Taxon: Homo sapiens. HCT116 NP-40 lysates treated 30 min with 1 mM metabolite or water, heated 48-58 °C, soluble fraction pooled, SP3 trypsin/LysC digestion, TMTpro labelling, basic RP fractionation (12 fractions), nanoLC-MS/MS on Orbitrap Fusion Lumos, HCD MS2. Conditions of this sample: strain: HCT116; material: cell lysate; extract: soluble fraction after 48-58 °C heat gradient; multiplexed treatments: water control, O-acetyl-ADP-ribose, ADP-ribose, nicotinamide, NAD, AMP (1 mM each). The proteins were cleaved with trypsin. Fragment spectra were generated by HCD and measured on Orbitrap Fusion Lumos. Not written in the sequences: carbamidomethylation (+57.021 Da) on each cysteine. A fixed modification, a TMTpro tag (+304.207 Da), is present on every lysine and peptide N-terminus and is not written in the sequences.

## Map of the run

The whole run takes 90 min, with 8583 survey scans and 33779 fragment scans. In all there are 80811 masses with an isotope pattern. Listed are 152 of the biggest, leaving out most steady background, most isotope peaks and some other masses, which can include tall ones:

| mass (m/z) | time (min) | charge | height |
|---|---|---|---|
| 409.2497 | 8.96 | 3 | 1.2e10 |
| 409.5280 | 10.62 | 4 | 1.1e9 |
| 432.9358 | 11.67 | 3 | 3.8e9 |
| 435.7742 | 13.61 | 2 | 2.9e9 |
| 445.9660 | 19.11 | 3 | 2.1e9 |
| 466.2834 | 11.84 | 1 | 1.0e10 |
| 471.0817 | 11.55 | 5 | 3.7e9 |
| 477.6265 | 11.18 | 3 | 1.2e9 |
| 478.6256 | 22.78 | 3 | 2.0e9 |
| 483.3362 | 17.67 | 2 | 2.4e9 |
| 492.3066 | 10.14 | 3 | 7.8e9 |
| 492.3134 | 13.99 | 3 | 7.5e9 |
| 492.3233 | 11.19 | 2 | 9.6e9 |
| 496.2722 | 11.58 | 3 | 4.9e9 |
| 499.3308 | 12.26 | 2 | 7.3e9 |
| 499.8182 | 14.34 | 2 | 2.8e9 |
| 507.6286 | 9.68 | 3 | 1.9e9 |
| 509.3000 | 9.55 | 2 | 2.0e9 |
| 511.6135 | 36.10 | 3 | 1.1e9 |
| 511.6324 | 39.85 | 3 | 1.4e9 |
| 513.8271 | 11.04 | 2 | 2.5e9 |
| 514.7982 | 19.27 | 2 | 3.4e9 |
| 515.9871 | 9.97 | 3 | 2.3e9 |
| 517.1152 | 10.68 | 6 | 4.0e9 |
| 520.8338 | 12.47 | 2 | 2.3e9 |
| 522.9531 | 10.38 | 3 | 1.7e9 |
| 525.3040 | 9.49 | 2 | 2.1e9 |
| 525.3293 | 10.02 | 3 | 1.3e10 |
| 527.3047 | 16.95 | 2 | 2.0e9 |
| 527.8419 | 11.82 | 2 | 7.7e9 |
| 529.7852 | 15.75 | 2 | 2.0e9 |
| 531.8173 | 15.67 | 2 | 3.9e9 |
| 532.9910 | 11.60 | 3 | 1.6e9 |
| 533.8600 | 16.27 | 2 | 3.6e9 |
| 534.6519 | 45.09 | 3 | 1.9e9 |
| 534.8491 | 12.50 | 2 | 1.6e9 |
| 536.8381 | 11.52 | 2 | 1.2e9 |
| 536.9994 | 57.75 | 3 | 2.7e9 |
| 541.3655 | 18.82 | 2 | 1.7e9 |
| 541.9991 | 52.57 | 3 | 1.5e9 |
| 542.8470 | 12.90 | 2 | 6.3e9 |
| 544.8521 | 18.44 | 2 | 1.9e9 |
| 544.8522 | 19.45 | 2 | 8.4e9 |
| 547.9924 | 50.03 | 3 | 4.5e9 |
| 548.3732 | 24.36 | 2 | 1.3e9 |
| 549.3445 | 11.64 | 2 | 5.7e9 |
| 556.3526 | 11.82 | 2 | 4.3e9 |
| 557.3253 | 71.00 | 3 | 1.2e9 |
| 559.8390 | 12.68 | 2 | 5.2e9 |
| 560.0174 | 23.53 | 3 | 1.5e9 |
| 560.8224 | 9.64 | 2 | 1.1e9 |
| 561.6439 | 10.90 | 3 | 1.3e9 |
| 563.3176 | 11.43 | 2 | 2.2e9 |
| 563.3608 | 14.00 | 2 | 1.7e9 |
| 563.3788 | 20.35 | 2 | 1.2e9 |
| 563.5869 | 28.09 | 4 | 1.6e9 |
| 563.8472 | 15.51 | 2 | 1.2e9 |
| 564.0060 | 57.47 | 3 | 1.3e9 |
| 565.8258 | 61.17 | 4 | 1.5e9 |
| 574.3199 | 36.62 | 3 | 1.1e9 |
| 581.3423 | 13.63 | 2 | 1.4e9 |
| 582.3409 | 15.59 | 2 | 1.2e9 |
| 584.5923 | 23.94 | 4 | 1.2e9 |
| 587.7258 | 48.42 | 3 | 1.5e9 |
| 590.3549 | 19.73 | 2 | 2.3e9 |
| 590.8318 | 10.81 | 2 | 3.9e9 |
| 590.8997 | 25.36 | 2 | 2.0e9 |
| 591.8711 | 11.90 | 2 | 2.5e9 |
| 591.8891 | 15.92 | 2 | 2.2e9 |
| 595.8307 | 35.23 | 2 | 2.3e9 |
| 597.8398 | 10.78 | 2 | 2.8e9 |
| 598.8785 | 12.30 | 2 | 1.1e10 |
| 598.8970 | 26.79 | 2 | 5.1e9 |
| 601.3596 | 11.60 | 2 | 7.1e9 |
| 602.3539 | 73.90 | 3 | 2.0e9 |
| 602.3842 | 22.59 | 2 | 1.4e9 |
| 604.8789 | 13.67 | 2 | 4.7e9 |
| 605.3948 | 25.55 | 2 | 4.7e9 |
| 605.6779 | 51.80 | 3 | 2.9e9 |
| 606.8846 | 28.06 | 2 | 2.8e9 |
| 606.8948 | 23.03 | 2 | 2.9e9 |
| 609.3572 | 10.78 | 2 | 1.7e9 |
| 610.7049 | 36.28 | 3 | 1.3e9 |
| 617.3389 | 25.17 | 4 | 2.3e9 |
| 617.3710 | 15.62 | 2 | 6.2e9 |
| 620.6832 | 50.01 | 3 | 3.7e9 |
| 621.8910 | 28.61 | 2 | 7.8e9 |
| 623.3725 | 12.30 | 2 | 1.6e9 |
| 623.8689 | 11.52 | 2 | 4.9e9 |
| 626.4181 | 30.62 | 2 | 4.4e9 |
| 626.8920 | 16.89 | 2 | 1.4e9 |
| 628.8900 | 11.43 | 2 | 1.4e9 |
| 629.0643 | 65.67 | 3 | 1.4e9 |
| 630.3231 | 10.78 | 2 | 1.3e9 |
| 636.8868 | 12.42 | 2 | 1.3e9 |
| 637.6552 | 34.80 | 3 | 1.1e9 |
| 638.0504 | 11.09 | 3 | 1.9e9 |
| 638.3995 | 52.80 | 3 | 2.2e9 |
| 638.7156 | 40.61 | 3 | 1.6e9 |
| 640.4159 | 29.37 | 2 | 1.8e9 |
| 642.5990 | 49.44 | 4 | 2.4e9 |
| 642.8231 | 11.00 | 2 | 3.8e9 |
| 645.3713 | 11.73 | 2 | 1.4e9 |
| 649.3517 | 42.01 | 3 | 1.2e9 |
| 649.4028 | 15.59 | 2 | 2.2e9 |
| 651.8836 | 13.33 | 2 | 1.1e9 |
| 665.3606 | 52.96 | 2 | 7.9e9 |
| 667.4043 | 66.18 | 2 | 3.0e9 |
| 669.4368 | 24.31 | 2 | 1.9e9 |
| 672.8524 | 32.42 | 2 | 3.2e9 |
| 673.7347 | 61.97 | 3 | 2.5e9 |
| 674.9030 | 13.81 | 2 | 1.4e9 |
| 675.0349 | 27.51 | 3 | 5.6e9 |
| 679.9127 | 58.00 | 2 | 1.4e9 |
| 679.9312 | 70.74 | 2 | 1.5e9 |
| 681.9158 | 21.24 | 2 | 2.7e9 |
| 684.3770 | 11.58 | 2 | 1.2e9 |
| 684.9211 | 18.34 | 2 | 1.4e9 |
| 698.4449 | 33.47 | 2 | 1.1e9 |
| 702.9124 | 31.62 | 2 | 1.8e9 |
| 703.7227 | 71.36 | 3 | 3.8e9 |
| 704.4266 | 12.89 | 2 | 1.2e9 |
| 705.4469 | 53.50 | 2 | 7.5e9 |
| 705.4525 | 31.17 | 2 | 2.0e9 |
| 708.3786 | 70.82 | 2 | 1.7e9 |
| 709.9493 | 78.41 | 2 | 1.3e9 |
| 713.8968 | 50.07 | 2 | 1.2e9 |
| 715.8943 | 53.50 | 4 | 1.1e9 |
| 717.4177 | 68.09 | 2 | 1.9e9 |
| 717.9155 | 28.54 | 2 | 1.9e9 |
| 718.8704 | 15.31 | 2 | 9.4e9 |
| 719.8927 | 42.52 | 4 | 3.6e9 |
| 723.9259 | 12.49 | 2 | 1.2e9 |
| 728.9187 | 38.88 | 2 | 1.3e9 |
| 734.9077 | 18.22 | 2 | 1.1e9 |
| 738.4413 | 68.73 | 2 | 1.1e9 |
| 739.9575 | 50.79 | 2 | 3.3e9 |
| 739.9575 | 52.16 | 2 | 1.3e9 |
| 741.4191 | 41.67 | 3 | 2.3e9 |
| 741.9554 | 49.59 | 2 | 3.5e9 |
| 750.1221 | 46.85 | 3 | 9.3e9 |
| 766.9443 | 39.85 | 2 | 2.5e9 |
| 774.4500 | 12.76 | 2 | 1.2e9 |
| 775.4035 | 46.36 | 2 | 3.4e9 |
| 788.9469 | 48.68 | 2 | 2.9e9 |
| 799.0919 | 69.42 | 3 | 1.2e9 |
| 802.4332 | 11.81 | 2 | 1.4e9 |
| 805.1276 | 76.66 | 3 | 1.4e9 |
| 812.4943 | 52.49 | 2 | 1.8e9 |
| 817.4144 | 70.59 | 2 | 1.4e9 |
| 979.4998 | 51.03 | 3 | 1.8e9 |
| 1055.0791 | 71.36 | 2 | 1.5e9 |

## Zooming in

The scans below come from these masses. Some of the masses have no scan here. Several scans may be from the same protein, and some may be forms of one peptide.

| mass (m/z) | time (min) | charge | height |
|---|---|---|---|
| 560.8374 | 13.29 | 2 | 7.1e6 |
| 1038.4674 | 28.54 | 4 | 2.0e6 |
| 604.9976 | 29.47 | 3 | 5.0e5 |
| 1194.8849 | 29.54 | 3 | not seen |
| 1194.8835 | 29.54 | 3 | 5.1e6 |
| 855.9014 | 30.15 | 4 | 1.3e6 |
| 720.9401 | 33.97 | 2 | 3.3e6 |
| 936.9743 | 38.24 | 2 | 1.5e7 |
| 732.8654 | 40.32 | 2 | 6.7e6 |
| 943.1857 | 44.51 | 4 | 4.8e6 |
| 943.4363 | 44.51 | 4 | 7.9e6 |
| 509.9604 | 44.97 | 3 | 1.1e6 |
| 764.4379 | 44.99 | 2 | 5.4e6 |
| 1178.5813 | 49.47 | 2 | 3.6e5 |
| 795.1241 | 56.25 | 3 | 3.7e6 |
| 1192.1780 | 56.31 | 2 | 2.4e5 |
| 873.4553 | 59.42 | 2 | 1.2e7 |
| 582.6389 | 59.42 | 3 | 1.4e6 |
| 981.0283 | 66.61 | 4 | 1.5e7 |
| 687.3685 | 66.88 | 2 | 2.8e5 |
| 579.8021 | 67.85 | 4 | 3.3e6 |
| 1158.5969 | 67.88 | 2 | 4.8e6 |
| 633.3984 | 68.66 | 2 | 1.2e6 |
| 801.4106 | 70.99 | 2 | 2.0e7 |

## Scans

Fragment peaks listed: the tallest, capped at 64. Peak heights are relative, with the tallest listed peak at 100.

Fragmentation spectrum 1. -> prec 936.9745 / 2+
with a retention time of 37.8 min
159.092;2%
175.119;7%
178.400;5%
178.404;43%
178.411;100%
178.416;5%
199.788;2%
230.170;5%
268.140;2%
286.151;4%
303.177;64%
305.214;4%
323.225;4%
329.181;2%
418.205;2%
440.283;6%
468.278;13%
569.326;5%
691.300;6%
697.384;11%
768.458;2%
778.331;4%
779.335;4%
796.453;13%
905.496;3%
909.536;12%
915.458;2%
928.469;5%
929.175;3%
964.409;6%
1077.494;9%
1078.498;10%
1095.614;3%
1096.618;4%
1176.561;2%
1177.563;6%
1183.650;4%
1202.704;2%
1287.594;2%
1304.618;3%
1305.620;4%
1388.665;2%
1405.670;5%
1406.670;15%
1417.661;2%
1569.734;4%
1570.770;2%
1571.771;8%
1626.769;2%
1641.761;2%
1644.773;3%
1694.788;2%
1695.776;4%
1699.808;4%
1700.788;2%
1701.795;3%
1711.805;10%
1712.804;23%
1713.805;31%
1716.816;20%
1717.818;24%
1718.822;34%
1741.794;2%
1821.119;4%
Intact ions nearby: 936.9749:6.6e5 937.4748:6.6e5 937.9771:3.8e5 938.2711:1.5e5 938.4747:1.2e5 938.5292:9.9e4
Matched peaks:
  175.119 y1 +R
  303.177 y2 +Q
  418.205 y3 +D
  691.300 y6 +GSE
  778.331 y7 +S
  964.409 y8 +W
  1077.494 y9 +L
  1176.561 y10 +V
  1304.618 y11 +Q
  1405.670 y12 +T
  468.278 b1 +Y
  569.326 b2 +T
  697.384 b3 +Q
  796.453 b4 +V
  909.536 b5 +L
  1095.614 b6 +W
  1570.770 b11
  286.151 y2-NH3
  1287.594 y11-NH3
  440.283 a1
  768.458 a4
  928.469 precursor-NH3++
  329.181 int TQV
  159.092 imm W
  305.214 tag ion
  1078.498 y9 isotope
  1305.620 y11 isotope
Matches:
1) YTQVLWSGSEDQR (prob. 0.99)

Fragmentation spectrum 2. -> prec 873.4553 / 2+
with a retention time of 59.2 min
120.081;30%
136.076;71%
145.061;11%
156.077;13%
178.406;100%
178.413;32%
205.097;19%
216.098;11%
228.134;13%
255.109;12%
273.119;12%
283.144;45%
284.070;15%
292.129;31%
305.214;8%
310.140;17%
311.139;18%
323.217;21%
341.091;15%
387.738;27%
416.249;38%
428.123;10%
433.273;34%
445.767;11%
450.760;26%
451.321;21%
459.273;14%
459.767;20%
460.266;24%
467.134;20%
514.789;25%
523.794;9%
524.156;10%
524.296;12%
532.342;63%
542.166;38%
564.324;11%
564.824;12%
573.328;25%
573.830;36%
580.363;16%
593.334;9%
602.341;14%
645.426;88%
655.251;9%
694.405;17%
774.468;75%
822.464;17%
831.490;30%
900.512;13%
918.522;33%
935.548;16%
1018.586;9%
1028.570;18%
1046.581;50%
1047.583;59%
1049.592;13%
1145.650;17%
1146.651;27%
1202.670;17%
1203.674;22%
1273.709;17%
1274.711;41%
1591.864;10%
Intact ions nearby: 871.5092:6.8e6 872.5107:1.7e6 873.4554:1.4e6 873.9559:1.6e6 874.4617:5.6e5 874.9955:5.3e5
Matched peaks:
  310.140 y3 +FGS
  433.273 b1 +Q
  532.342 b2 +V
  645.426 b3 +L
  774.468 b4 +E
  831.490 b5 +G
  918.522 b6 +S
  1046.581 b7 +Q
  1145.650 b8 +V
  1202.670 b9 +G
  1273.709 b10 +A
  145.061 y2-H2O
  292.129 y3-H2O
  900.512 b6-H2O
  1028.570 b7-H2O
  1018.586 a7
  228.134 int VGA
  255.109 int GSQ-H2O
  273.119 int GSQ
  120.081 imm F
  136.076 imm Y
  305.214 tag ion
  1047.583 b7 isotope
  1203.674 b9 isotope
Matches:
1) QVLEGSQVGAYFGS (prob. 0.99)

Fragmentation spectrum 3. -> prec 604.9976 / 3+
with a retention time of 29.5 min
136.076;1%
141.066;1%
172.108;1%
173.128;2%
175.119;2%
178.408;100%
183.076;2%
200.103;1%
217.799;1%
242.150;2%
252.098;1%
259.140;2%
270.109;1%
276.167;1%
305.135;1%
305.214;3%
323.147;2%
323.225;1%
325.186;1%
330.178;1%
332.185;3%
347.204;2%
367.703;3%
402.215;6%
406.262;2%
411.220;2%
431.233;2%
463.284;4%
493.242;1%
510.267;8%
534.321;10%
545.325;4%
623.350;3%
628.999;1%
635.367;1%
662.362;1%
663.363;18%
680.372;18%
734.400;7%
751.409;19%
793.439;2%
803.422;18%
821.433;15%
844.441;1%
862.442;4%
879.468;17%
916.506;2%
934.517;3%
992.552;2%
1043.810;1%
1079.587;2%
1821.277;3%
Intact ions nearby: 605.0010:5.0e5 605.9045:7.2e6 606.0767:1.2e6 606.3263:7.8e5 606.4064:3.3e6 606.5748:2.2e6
Matched peaks:
  175.119 y1 +R
  276.167 y2 +T
  347.204 y3 +A
  510.267 y4 +Y
  623.350 y5 +I
  680.372 y6 +G
  751.409 y7 +A
  879.468 y8 +Q
  992.552 y9 +I
  1079.587 y10 +S
  406.262 b1 +T
  463.284 b2 +G
  534.321 b3 +A
  663.363 b4 +E
  734.400 b5 +A
  821.433 b6 +S
  934.517 b7 +I
  259.140 y2-NH3
  330.178 y3-NH3
  493.242 y4-NH3
  662.362 y6-H2O
  862.442 y8-NH3
  431.233 y8-H2O++
  803.422 b6-H2O
  916.506 b7-H2O
  635.367 a4
  793.439 a6
  172.108 int QA-CO
  200.103 int QA
  242.150 int IQ
  136.076 imm Y
  305.214 tag ion
Matches:
1) TGAEASIQAGIYATR (prob. 0.99)

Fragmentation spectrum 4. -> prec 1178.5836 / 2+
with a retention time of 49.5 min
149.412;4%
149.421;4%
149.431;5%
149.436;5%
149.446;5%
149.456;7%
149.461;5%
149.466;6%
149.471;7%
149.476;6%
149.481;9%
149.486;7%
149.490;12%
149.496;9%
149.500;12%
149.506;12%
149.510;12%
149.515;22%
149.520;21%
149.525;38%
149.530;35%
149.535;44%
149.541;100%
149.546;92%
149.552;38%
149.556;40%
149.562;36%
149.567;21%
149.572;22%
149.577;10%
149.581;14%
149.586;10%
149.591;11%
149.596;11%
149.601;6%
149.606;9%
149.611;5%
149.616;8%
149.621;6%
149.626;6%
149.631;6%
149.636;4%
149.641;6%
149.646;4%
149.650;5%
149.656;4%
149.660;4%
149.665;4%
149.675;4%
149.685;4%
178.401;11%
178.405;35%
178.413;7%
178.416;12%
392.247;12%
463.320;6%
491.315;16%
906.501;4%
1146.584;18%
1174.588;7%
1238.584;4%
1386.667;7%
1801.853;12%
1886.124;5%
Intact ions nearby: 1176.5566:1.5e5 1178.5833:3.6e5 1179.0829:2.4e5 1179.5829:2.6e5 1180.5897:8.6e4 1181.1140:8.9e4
Matched peaks:
  1238.584 y10
  392.247 b1 +S
  491.315 b2 +V
  906.501 b6
  1174.588 y10-CH4SO
  1386.667 y12-CH4SO
  1801.853 y16-CH4SO
  463.320 a2
  1146.584 precursor-CH4SO++
Matches:
1) SVPGFNPDSM[Oxidation]CESQVIIR (prob. 0.60)

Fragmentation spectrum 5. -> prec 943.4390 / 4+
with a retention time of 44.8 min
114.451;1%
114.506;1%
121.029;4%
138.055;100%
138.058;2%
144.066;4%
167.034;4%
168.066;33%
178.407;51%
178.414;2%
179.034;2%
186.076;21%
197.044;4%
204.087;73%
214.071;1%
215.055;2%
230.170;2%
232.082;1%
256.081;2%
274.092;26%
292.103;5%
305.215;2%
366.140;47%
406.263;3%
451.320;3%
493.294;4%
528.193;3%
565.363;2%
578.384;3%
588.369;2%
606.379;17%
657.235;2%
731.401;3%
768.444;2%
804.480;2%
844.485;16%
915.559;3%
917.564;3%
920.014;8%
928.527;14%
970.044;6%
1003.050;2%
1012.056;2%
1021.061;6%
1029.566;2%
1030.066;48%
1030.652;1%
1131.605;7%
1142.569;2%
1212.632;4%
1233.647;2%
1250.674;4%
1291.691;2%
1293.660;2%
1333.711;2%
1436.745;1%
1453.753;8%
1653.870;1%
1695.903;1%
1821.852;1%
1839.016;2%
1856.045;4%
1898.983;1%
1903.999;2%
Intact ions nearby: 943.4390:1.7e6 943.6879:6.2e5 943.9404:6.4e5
Matched peaks:
  451.320 y1 +K
  565.363 y2 +N
  1250.674 y8
  406.263 b1 +T
  493.294 b2 +S
  606.379 b3 +I
  804.480 b5 +PT
  917.564 b6 +I
  1291.691 b9 +NME
  1233.647 y8-NH3
  588.369 b3-H2O
  578.384 a3
  138.055 ox HexNAc fragment
  144.066 ox HexNAc fragment
  168.066 ox HexNAc-2H2O
  186.076 ox HexNAc-H2O
  204.087 ox HexNAc
  274.092 ox NeuAc-H2O
  292.103 ox NeuAc
  366.140 ox HexHexNAc
  528.193 ox Hex2HexNAc
  657.235 ox HexHexNAcNeuAc
  928.527 Y0++
  1030.066 Y1++
  1131.605 Y2++
  1212.632 Y3++
  1293.660 Y4++
  1856.045 Y0
  305.215 tag ion
Matches:
1) TSIPTINMEN[Glycan:HexNAc4Hex5NeuAc1]K via the M+1 peak (prob. 0.90)

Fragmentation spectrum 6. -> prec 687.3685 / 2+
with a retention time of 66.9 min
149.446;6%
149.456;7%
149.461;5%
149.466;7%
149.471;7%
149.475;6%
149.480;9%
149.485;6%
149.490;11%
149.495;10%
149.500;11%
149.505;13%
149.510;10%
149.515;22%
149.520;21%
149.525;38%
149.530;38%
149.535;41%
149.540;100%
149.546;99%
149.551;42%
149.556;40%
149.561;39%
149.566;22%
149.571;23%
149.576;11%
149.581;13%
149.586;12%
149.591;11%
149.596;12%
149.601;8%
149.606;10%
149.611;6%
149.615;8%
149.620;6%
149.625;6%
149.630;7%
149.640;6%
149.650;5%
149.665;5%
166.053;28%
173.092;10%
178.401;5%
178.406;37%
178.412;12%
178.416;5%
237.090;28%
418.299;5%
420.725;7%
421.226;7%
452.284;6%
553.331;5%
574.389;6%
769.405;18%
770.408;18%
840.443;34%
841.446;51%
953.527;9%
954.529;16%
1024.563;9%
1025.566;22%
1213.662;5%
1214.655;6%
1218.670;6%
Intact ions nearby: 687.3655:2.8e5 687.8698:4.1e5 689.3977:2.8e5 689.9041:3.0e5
Matched peaks:
  166.053 y1 +M[Oxidation]
  237.090 y2 +A
  452.284 b1 +F
  553.331 b2 +T
  769.405 b4 +TD
  840.443 b5 +A
  953.527 b6 +I
  1024.563 b7 +A
  173.092 y2-CH4SO
Matches:
1) FTTDAIALAM[Oxidation] (prob. 0.90)

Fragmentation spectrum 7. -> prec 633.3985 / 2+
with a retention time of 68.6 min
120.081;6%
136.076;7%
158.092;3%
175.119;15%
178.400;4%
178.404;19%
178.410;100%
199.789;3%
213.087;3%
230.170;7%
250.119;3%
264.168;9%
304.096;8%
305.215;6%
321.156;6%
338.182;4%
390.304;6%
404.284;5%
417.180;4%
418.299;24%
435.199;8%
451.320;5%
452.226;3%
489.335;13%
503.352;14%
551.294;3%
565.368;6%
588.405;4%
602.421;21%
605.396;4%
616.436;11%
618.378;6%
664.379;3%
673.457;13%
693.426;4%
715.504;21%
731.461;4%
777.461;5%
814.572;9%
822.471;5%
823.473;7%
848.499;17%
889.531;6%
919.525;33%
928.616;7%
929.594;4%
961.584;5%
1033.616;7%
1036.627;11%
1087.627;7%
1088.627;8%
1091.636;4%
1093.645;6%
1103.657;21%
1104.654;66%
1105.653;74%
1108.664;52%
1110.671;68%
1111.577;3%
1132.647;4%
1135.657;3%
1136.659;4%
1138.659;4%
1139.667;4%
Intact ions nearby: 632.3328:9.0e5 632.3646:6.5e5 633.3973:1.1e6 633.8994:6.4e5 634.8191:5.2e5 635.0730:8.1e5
Matched peaks:
  175.119 y1 +R
  338.182 y2 +Y
  452.226 y3 +N
  551.294 y4 +V
  664.379 y5 +L
  777.461 y6 +L
  848.499 y7 +A
  418.299 b1 +L
  489.335 b2 +A
  602.421 b3 +L
  715.504 b4 +L
  814.572 b5 +V
  928.616 b6 +N
  158.092 y1-NH3
  321.156 y2-NH3
  435.199 y3-NH3
  390.304 a1
  136.076 imm Y
  305.215 tag ion
Matches:
1) LALLVNYR (prob. 0.99)

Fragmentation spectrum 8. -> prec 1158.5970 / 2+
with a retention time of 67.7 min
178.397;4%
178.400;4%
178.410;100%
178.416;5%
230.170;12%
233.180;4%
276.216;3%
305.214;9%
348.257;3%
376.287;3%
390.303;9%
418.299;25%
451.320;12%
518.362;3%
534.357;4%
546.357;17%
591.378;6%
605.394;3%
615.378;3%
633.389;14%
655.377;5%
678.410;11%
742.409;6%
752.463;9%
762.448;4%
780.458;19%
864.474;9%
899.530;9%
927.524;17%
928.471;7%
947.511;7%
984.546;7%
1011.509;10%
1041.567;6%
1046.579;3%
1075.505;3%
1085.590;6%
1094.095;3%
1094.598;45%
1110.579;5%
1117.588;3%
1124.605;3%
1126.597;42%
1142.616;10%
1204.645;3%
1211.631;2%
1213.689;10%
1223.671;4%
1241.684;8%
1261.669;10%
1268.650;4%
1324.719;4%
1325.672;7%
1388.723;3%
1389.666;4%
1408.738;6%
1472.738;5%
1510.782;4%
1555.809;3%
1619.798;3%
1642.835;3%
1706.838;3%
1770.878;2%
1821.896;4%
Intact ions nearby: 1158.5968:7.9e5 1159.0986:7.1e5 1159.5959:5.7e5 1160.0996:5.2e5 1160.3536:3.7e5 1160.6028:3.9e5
Matched peaks:
  451.320 y1 +K
  655.377 y3 +GM[Oxidation]
  742.409 y4 +S
  928.471 y6 +GE
  1075.505 y7 +M[Oxidation]
  1389.666 y11
  418.299 b1 +L
  546.357 b2 +Q
  633.389 b3 +S
  780.458 b4 +F
  927.524 b5 +F
  984.546 b6 +G
  1041.567 b7 +G
  1142.616 b8 +T
  1241.684 b9 +V
  1388.723 b10 +M[Oxidation]
  534.357 y2-CH4SO
  591.378 y3-CH4SO
  678.410 y4-CH4SO
  864.474 y6-CH4SO
  1011.509 y7-CH4SO
  1110.579 y8-CH4SO
  1211.631 y9-CH4SO
  1268.650 y10-CH4SO
  1325.672 y11-CH4SO
  1472.738 y12-CH4SO
  1619.798 y13-CH4SO
  1706.838 y14-CH4SO
  615.378 b3-H2O
  762.448 b4-H2O
  1124.605 b8-H2O
  1223.671 b9-H2O
  1324.719 b10-CH4SO
  1510.782 b12-CH4SO
  390.303 a1
  518.362 a2
  605.394 a3
  752.463 a4
  899.530 a5
  1213.689 a9
  1126.597 precursor-CH4SO++
  305.214 tag ion
Matches:
1) LQSFFGGTVM[Oxidation]GESGM[Oxidation]K (prob. 0.99)

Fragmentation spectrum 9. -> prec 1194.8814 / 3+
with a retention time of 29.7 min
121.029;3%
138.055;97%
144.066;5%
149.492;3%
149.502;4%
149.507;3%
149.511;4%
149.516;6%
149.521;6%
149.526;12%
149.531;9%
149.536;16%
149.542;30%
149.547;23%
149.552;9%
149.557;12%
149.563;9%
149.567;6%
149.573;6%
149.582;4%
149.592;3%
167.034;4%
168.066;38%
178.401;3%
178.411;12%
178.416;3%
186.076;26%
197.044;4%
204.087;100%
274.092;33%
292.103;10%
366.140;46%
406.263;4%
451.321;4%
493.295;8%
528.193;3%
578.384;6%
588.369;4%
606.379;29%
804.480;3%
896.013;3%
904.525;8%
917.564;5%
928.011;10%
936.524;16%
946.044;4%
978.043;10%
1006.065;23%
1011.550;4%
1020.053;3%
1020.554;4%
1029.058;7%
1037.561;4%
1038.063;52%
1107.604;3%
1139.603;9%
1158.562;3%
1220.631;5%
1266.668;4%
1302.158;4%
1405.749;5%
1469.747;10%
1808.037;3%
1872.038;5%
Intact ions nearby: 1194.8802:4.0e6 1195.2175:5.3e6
Matched peaks:
  451.321 y1 +K
  1266.668 y8
  406.263 b1 +T
  493.295 b2 +S
  606.379 b3 +I
  804.480 b5 +PT
  917.564 b6 +I
  588.369 b3-H2O
  578.384 a3
  138.055 ox HexNAc fragment
  144.066 ox HexNAc fragment
  168.066 ox HexNAc-2H2O
  186.076 ox HexNAc-H2O
  204.087 ox HexNAc
  274.092 ox NeuAc-H2O
  292.103 ox NeuAc
  366.140 ox HexHexNAc
  528.193 ox Hex2HexNAc
  936.524 Y0++
  1038.063 Y1++
  1139.603 Y2++
  1220.631 Y3++
  1872.038 Y0
Matches:
1) TSIPTINM[Oxidation]EN[Glycan:HexNAc3Hex5NeuAc1]K (prob. 0.90)

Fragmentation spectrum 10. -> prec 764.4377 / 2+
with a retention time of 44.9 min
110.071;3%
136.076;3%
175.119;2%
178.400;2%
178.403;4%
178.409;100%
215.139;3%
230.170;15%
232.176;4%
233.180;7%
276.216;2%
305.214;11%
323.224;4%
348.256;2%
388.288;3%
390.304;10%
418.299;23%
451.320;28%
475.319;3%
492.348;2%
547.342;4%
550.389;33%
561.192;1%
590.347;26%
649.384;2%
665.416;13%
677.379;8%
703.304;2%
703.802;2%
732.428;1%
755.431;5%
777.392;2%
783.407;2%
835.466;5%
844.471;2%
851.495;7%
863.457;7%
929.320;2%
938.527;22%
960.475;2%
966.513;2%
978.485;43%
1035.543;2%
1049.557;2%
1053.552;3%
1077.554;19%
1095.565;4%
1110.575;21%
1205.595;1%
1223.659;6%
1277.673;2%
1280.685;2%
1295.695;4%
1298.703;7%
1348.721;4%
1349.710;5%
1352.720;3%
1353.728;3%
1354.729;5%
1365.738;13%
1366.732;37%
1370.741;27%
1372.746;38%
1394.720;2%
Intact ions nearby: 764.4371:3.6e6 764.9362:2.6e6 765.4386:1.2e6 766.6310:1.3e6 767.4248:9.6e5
Matched peaks:
  451.320 y1 +K
  550.389 y2 +V
  665.416 y3 +D
  851.495 y4 +W
  938.527 y5 +S
  1053.552 y6 +D
  1110.575 y7 +G
  418.299 b1 +L
  475.319 b2 +G
  590.347 b3 +D
  677.379 b4 +S
  863.457 b5 +W
  978.485 b6 +D
  1077.554 b7 +V
  1035.543 y6-H2O
  960.475 b6-H2O
  390.304 a1
  649.384 a4
  835.466 a5
  1049.557 a7
  755.431 precursor-H2O++
  305.214 tag ion
Matches:
1) LGDSWDVK (prob. 0.99)

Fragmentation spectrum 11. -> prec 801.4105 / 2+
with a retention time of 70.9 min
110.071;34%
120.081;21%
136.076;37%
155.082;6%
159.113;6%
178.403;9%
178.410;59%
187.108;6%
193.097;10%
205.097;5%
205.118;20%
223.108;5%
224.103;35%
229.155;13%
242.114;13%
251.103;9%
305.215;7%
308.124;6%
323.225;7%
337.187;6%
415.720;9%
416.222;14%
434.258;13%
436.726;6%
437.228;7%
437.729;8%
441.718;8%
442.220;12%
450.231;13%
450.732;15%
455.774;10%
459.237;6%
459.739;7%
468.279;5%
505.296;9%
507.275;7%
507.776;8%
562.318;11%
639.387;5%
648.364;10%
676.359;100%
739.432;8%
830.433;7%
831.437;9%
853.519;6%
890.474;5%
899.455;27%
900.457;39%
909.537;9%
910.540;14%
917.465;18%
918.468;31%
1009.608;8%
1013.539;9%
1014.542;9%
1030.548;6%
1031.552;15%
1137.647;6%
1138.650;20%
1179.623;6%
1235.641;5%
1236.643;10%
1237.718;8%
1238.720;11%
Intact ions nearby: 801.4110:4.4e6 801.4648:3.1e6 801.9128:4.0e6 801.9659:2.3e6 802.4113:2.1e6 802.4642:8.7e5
Matched peaks:
  205.118 y2 +SV
  434.258 b1 +E
  505.296 b2 +A
  562.318 b3 +G
  676.359 b4 +N
  830.433 b6 +PG
  917.465 b7 +S
  1030.548 b8 +L
  187.108 y2-H2O
  899.455 b7-H2O
  648.364 a4
  224.103 int PGS-H2O
  242.114 int PGS
  308.124 int GYS
  120.081 imm F
  136.076 imm Y
  305.215 tag ion
Matches:
1) EAGNPGSLFGYSV (prob. 0.99)

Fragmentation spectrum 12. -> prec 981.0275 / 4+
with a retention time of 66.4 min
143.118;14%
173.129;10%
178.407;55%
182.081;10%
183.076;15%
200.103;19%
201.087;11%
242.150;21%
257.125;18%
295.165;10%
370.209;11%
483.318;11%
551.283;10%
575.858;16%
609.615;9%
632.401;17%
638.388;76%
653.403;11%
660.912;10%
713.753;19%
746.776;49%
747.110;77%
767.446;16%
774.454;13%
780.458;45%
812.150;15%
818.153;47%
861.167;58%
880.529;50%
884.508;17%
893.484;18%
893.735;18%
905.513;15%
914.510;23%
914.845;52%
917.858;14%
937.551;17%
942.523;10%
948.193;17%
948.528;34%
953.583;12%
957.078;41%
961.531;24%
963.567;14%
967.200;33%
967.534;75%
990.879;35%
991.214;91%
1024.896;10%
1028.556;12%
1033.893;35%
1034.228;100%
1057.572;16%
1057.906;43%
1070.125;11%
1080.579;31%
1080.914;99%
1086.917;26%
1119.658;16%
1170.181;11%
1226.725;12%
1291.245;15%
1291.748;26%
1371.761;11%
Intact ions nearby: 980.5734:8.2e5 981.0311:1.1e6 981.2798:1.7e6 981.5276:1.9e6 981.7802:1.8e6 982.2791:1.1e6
Matched peaks:
  182.081 y1 +Y
  295.165 y2 +I
  551.283 y5 +QAG
  483.318 b3++ +KVE
  575.858 b5++ +GQ
  632.401 b6++ +L
  660.912 b7++ +G
  957.078 b9++ +CK
  638.388 b9+++
  1070.125 b11++ +PE
  713.753 b11+++
  1119.658 b12++ +V
  746.776 b12+++
  1170.181 b13++ +T
  780.458 b13+++
  1226.725 b14++ +I
  818.153 b14+++
  1291.245 b15++ +E
  861.167 b15+++
  914.510 b16+++ +C
  948.193 b17+++ +T
  967.200 b18+++ +G
  990.879 b19+++ +A
  1033.893 b20+++ +E
  1057.572 b21+++ +A
  242.150 int AGI
  257.125 int QAG
  370.209 int IQAG
  747.110 b12+++ isotope
  914.845 b16+++ isotope
  948.528 b17+++ isotope
  967.534 b18+++ isotope
  991.214 b19+++ isotope
  1034.228 b20+++ isotope
  1057.906 b21+++ isotope
  1291.748 b15++ isotope
Matches:
1) KVEGQLGCKPEVTIECTGAEASIQAGIY (prob. 0.99)

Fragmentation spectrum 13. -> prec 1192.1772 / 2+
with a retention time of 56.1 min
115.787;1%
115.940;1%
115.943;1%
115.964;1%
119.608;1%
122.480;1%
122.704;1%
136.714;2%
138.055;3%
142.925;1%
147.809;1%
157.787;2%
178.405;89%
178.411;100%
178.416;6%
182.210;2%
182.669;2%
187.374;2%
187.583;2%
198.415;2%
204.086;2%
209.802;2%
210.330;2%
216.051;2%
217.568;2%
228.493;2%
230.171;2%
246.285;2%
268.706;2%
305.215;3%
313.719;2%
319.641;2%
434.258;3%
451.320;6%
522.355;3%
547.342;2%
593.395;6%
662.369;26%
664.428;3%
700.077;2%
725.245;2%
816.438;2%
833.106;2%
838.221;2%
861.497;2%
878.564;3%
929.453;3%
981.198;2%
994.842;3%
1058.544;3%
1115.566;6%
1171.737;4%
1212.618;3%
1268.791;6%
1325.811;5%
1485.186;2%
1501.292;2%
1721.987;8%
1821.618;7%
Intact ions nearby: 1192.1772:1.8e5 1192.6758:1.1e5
Matched peaks:
  451.320 y1 +K
  522.355 y2 +A
  593.395 y3 +A
  664.428 y4 +A
  878.564 y6 +TL
  1171.737 y9 +PPV
  1268.791 y10 +P
  1325.811 y11 +G
  1721.987 y16
  861.497 y16++
  434.258 b1 +Q[Deamidated]
  547.342 b2 +L
  662.369 b3 +D
  816.438 b5 +PG
  1058.544 b8 +GGQ
  1115.566 b9 +G
  1212.618 b10 +P
  305.215 tag ion
Matches:
1) Q[Deamidated]LDPGGGQGPPPVTLAAAK (prob. 0.99)

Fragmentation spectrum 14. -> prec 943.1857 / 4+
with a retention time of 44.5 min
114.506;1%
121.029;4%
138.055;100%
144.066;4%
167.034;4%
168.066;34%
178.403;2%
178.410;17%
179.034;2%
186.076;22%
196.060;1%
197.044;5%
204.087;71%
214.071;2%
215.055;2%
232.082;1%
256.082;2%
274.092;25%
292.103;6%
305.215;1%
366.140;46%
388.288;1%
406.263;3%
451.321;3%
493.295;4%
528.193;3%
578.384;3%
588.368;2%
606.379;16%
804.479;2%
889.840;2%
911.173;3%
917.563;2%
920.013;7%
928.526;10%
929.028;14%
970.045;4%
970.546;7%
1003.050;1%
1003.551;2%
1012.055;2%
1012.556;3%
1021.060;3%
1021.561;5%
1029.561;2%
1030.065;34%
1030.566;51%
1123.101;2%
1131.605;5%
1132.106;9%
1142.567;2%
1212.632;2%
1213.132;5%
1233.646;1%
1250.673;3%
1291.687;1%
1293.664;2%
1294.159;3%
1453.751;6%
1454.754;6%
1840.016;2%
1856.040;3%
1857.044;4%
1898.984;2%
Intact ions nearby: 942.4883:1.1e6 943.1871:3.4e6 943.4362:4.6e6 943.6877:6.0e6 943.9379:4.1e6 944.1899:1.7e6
Matched peaks:
  451.321 y1 +K
  1250.673 y8
  406.263 b1 +T
  493.295 b2 +S
  606.379 b3 +I
  804.479 b5 +PT
  917.563 b6 +I
  1291.687 b9 +NME
  1233.646 y8-NH3
  588.368 b3-H2O
  578.384 a3
  138.055 ox HexNAc fragment
  144.066 ox HexNAc fragment
  168.066 ox HexNAc-2H2O
  186.076 ox HexNAc-H2O
  204.087 ox HexNAc
  274.092 ox NeuAc-H2O
  292.103 ox NeuAc
  366.140 ox HexHexNAc
  528.193 ox Hex2HexNAc
  928.526 Y0++
  1030.065 Y1++
  1131.605 Y2++
  1212.632 Y3++
  1293.664 Y4++
  1856.040 Y0
  305.215 tag ion
  929.028 Y0++ isotope
  1030.566 Y1++ isotope
  1132.106 Y2++ isotope
  1213.132 Y3++ isotope
  1294.159 Y4++ isotope
  1857.044 Y0 isotope
Matches:
1) TSIPTINMEN[Glycan:HexNAc4Hex5NeuAc1]K (prob. 0.90)

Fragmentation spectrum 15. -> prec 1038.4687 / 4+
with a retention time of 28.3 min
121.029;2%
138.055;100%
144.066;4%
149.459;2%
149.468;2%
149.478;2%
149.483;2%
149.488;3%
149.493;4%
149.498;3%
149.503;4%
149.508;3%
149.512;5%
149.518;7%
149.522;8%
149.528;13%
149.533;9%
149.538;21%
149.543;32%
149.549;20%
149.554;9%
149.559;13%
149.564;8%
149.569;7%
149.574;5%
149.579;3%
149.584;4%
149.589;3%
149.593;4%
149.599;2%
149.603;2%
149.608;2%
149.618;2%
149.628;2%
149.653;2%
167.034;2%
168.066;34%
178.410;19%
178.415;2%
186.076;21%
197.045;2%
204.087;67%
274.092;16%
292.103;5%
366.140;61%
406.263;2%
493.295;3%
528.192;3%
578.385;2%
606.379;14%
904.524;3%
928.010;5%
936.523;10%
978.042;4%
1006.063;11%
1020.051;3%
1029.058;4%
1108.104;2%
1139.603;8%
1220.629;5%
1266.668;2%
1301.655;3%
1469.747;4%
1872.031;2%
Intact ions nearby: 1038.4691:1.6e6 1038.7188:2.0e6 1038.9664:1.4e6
Matched peaks:
  1266.668 y8
  406.263 b1 +T
  493.295 b2 +S
  606.379 b3 +I
  578.385 a3
  138.055 ox HexNAc fragment
  144.066 ox HexNAc fragment
  168.066 ox HexNAc-2H2O
  186.076 ox HexNAc-H2O
  204.087 ox HexNAc
  274.092 ox NeuAc-H2O
  292.103 ox NeuAc
  366.140 ox HexHexNAc
  528.192 ox Hex2HexNAc
  936.523 Y0++
  1139.603 Y2++
  1220.629 Y3++
  1301.655 Y4++
  1872.031 Y0
Matches:
1) TSIPTINM[Oxidation]EN[Glycan:HexNAc5Hex6NeuAc1]K (prob. 0.90)

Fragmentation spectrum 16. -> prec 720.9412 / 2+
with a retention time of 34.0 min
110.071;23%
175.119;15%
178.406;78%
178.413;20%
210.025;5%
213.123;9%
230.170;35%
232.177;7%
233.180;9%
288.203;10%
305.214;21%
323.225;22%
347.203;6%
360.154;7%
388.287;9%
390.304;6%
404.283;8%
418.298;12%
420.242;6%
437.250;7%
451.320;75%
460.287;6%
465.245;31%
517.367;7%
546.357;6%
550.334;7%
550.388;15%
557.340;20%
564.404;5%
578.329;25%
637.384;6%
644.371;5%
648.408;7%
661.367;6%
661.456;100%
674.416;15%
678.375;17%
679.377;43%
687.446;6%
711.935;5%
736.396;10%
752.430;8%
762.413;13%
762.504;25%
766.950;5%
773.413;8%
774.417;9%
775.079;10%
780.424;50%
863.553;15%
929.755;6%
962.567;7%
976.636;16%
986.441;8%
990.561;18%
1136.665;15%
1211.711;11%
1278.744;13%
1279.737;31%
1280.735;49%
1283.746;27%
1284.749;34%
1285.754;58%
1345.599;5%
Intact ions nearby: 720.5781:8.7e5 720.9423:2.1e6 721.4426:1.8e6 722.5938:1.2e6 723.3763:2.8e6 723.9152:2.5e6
Matched peaks:
  451.320 y1 +K
  564.404 y2 +I
  661.456 y3 +P
  762.504 y4 +T
  863.553 y5 +T
  976.636 y6 +L
  465.245 b1 +C
  578.329 b2 +L
  679.377 b3 +T
  780.424 b4 +T
  990.561 b6 +PI
  661.367 b3-H2O
  762.413 b4-H2O
  437.250 a1
  550.334 a2
  752.430 a4
  962.567 a6
  711.935 precursor-H2O++
  305.214 tag ion
Matches:
1) CLTTPIK (prob. 0.99)

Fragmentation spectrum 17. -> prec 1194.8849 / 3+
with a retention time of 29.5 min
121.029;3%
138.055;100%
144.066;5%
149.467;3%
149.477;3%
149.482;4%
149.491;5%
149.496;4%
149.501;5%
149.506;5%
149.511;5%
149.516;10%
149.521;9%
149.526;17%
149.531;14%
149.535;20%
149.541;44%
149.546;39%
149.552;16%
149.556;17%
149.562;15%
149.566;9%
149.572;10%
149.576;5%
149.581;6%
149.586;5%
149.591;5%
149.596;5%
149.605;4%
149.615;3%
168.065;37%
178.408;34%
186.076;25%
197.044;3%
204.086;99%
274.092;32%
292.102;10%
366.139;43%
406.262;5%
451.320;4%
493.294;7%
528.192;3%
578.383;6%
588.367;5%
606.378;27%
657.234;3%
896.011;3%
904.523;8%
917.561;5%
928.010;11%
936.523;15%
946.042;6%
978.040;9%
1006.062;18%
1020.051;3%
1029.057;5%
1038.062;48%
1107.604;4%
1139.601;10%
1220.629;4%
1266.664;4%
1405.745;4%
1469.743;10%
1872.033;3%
Matched peaks:
  451.320 y1 +K
  1266.664 y8
  406.262 b1 +T
  493.294 b2 +S
  606.378 b3 +I
  917.561 b6 +PTI
  588.367 b3-H2O
  578.383 a3
  138.055 ox HexNAc fragment
  144.066 ox HexNAc fragment
  168.065 ox HexNAc-2H2O
  186.076 ox HexNAc-H2O
  204.086 ox HexNAc
  274.092 ox NeuAc-H2O
  292.102 ox NeuAc
  366.139 ox HexHexNAc
  528.192 ox Hex2HexNAc
  657.234 ox HexHexNAcNeuAc
  936.523 Y0++
  1038.062 Y1++
  1139.601 Y2++
  1220.629 Y3++
  1872.033 Y0
Matches:
1) TSIPTINM[Oxidation]EN[Glycan:HexNAc3Hex5NeuAc1]K (prob. 0.90)

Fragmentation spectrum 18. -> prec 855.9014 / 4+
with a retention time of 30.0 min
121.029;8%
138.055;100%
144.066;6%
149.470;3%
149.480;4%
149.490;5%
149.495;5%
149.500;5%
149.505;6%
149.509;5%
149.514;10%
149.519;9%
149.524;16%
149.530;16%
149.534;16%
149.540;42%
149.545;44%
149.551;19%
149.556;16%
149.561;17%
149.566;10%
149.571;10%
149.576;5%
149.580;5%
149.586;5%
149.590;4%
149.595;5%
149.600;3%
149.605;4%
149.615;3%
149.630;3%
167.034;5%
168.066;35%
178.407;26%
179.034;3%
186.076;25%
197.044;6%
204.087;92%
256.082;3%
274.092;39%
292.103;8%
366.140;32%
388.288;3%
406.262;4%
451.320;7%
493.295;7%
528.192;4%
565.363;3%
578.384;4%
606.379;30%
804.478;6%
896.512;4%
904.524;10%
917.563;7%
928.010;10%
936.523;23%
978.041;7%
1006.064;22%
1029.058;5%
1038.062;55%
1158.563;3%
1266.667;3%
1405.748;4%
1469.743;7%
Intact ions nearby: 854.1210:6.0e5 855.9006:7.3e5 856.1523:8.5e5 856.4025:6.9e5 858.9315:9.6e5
Matched peaks:
  451.320 y1 +K
  565.363 y2 +N
  1266.667 y8
  406.262 b1 +T
  493.295 b2 +S
  606.379 b3 +I
  804.478 b5 +PT
  917.563 b6 +I
  578.384 a3
  138.055 ox HexNAc fragment
  144.066 ox HexNAc fragment
  168.066 ox HexNAc-2H2O
  186.076 ox HexNAc-H2O
  204.087 ox HexNAc
  274.092 ox NeuAc-H2O
  292.103 ox NeuAc
  366.140 ox HexHexNAc
  528.192 ox Hex2HexNAc
  936.523 Y0++
  1038.062 Y1++
Matches:
1) TSIPTINM[Oxidation]EN[Glycan:HexNAc3Hex4NeuAc1]K (prob. 0.90)

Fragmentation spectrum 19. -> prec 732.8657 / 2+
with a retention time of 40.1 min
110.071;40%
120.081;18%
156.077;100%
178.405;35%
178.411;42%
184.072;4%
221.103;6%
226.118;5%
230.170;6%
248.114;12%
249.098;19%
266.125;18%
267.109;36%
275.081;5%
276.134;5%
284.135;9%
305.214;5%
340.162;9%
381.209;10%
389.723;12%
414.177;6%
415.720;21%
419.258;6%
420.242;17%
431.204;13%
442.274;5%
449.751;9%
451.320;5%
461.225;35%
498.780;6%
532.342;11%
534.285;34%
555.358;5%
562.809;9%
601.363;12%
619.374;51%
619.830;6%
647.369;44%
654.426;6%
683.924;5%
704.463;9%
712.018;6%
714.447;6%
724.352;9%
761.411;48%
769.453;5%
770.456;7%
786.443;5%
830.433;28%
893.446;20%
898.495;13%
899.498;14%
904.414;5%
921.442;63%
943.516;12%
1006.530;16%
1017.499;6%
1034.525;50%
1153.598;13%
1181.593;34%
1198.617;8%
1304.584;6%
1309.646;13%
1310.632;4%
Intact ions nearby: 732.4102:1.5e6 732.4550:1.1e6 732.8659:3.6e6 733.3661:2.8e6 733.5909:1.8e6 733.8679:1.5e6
Matched peaks:
  156.077 y1 +H
  284.135 y2 +Q
  431.204 y3 +F
  420.242 b1 +D
  534.285 b2 +N
  647.369 b3 +I
  761.411 b4 +N
  921.442 b5 +C
  1034.525 b6 +L
  1181.593 b7 +F
  1309.646 b8 +Q
  266.125 y2-H2O
  267.109 y2-NH3
  414.177 y3-NH3
  904.414 b5-NH3
  1017.499 b6-NH3
  619.374 a3
  893.446 a5
  1006.530 a6
  1153.598 a7
  724.352 precursor-NH3++
  275.081 int NC
  276.134 int FQ
  110.071 imm H
  120.081 imm F
  305.214 tag ion
Matches:
1) DNINCLFQH (prob. 0.99)

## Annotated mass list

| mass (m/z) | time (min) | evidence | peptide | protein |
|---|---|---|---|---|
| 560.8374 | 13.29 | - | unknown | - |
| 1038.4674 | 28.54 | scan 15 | TSIPTINM[Oxidation]EN[Glycan:HexNAc5Hex6NeuAc1]K | ITGA3 |
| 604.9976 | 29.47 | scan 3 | TGAEASIQAGIYATR | SORD |
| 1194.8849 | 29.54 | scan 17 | TSIPTINM[Oxidation]EN[Glycan:HexNAc3Hex5NeuAc1]K | ITGA3 |
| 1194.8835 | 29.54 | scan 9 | TSIPTINM[Oxidation]EN[Glycan:HexNAc3Hex5NeuAc1]K | ITGA3 |
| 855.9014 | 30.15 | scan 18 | TSIPTINM[Oxidation]EN[Glycan:HexNAc3Hex4NeuAc1]K | ITGA3 |
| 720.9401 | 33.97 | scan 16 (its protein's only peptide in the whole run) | CLTTPIK | RPTOR (rests on one peptide) |
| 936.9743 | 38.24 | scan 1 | YTQVLWSGSEDQR | ITGA3 |
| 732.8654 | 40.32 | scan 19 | DNINCLFQH | ARMH3 |
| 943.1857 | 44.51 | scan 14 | TSIPTINMEN[Glycan:HexNAc4Hex5NeuAc1]K | ITGA3 |
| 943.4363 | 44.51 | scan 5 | TSIPTINMEN[Glycan:HexNAc4Hex5NeuAc1]K via the M+1 peak | ITGA3 |
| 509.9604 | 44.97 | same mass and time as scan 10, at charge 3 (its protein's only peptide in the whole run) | LGDSWDVK | ZG16B (rests on one peptide) |
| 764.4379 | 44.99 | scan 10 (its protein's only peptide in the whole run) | LGDSWDVK | ZG16B (rests on one peptide) |
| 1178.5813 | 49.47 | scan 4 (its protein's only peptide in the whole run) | SVPGFNPDSM[Oxidation]CESQVIIR (uncertain) | POLR1A, if the peptide is right (rests on one peptide) |
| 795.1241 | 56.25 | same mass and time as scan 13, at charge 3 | Q[Deamidated]LDPGGGQGPPPVTLAAAK | ITGA3 |
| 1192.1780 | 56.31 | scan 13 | Q[Deamidated]LDPGGGQGPPPVTLAAAK | ITGA3 |
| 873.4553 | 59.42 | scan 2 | QVLEGSQVGAYFGS | ITGA3 |
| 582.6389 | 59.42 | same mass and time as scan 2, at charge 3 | QVLEGSQVGAYFGS | ITGA3 |
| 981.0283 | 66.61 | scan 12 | KVEGQLGCKPEVTIECTGAEASIQAGIY | SORD |
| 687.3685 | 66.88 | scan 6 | FTTDAIALAM[Oxidation] | PSMB9 |
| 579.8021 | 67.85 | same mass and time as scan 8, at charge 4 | LQSFFGGTVM[Oxidation]GESGM[Oxidation]K | ITGA3 |
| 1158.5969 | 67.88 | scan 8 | LQSFFGGTVM[Oxidation]GESGM[Oxidation]K | ITGA3 |
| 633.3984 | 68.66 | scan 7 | LALLVNYR | ARMH3 |
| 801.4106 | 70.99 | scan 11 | EAGNPGSLFGYSV | ITGA3 |

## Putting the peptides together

- Scans 1, 2, 5, 8, 9, 11, 13, 14, 15, 17 and 18: 6 peptides of Integrin alpha-3 (ITGA3, P26006). These scans cover residues 44-56, 144-156, 296-309, 771-786, 876-894 and 960-970 of its 1051 residues.
- Scans 3 and 12: 2 peptides of Sorbitol dehydrogenase (SORD, Q00796). These scans cover residues 235-265 of its 357 residues.
- Scans 7 and 19: 2 peptides of Armadillo-like helical domain-containing protein 3 (ARMH3, Q5T2E6). These scans cover residues 76-84 and 213-220 of its 689 residues.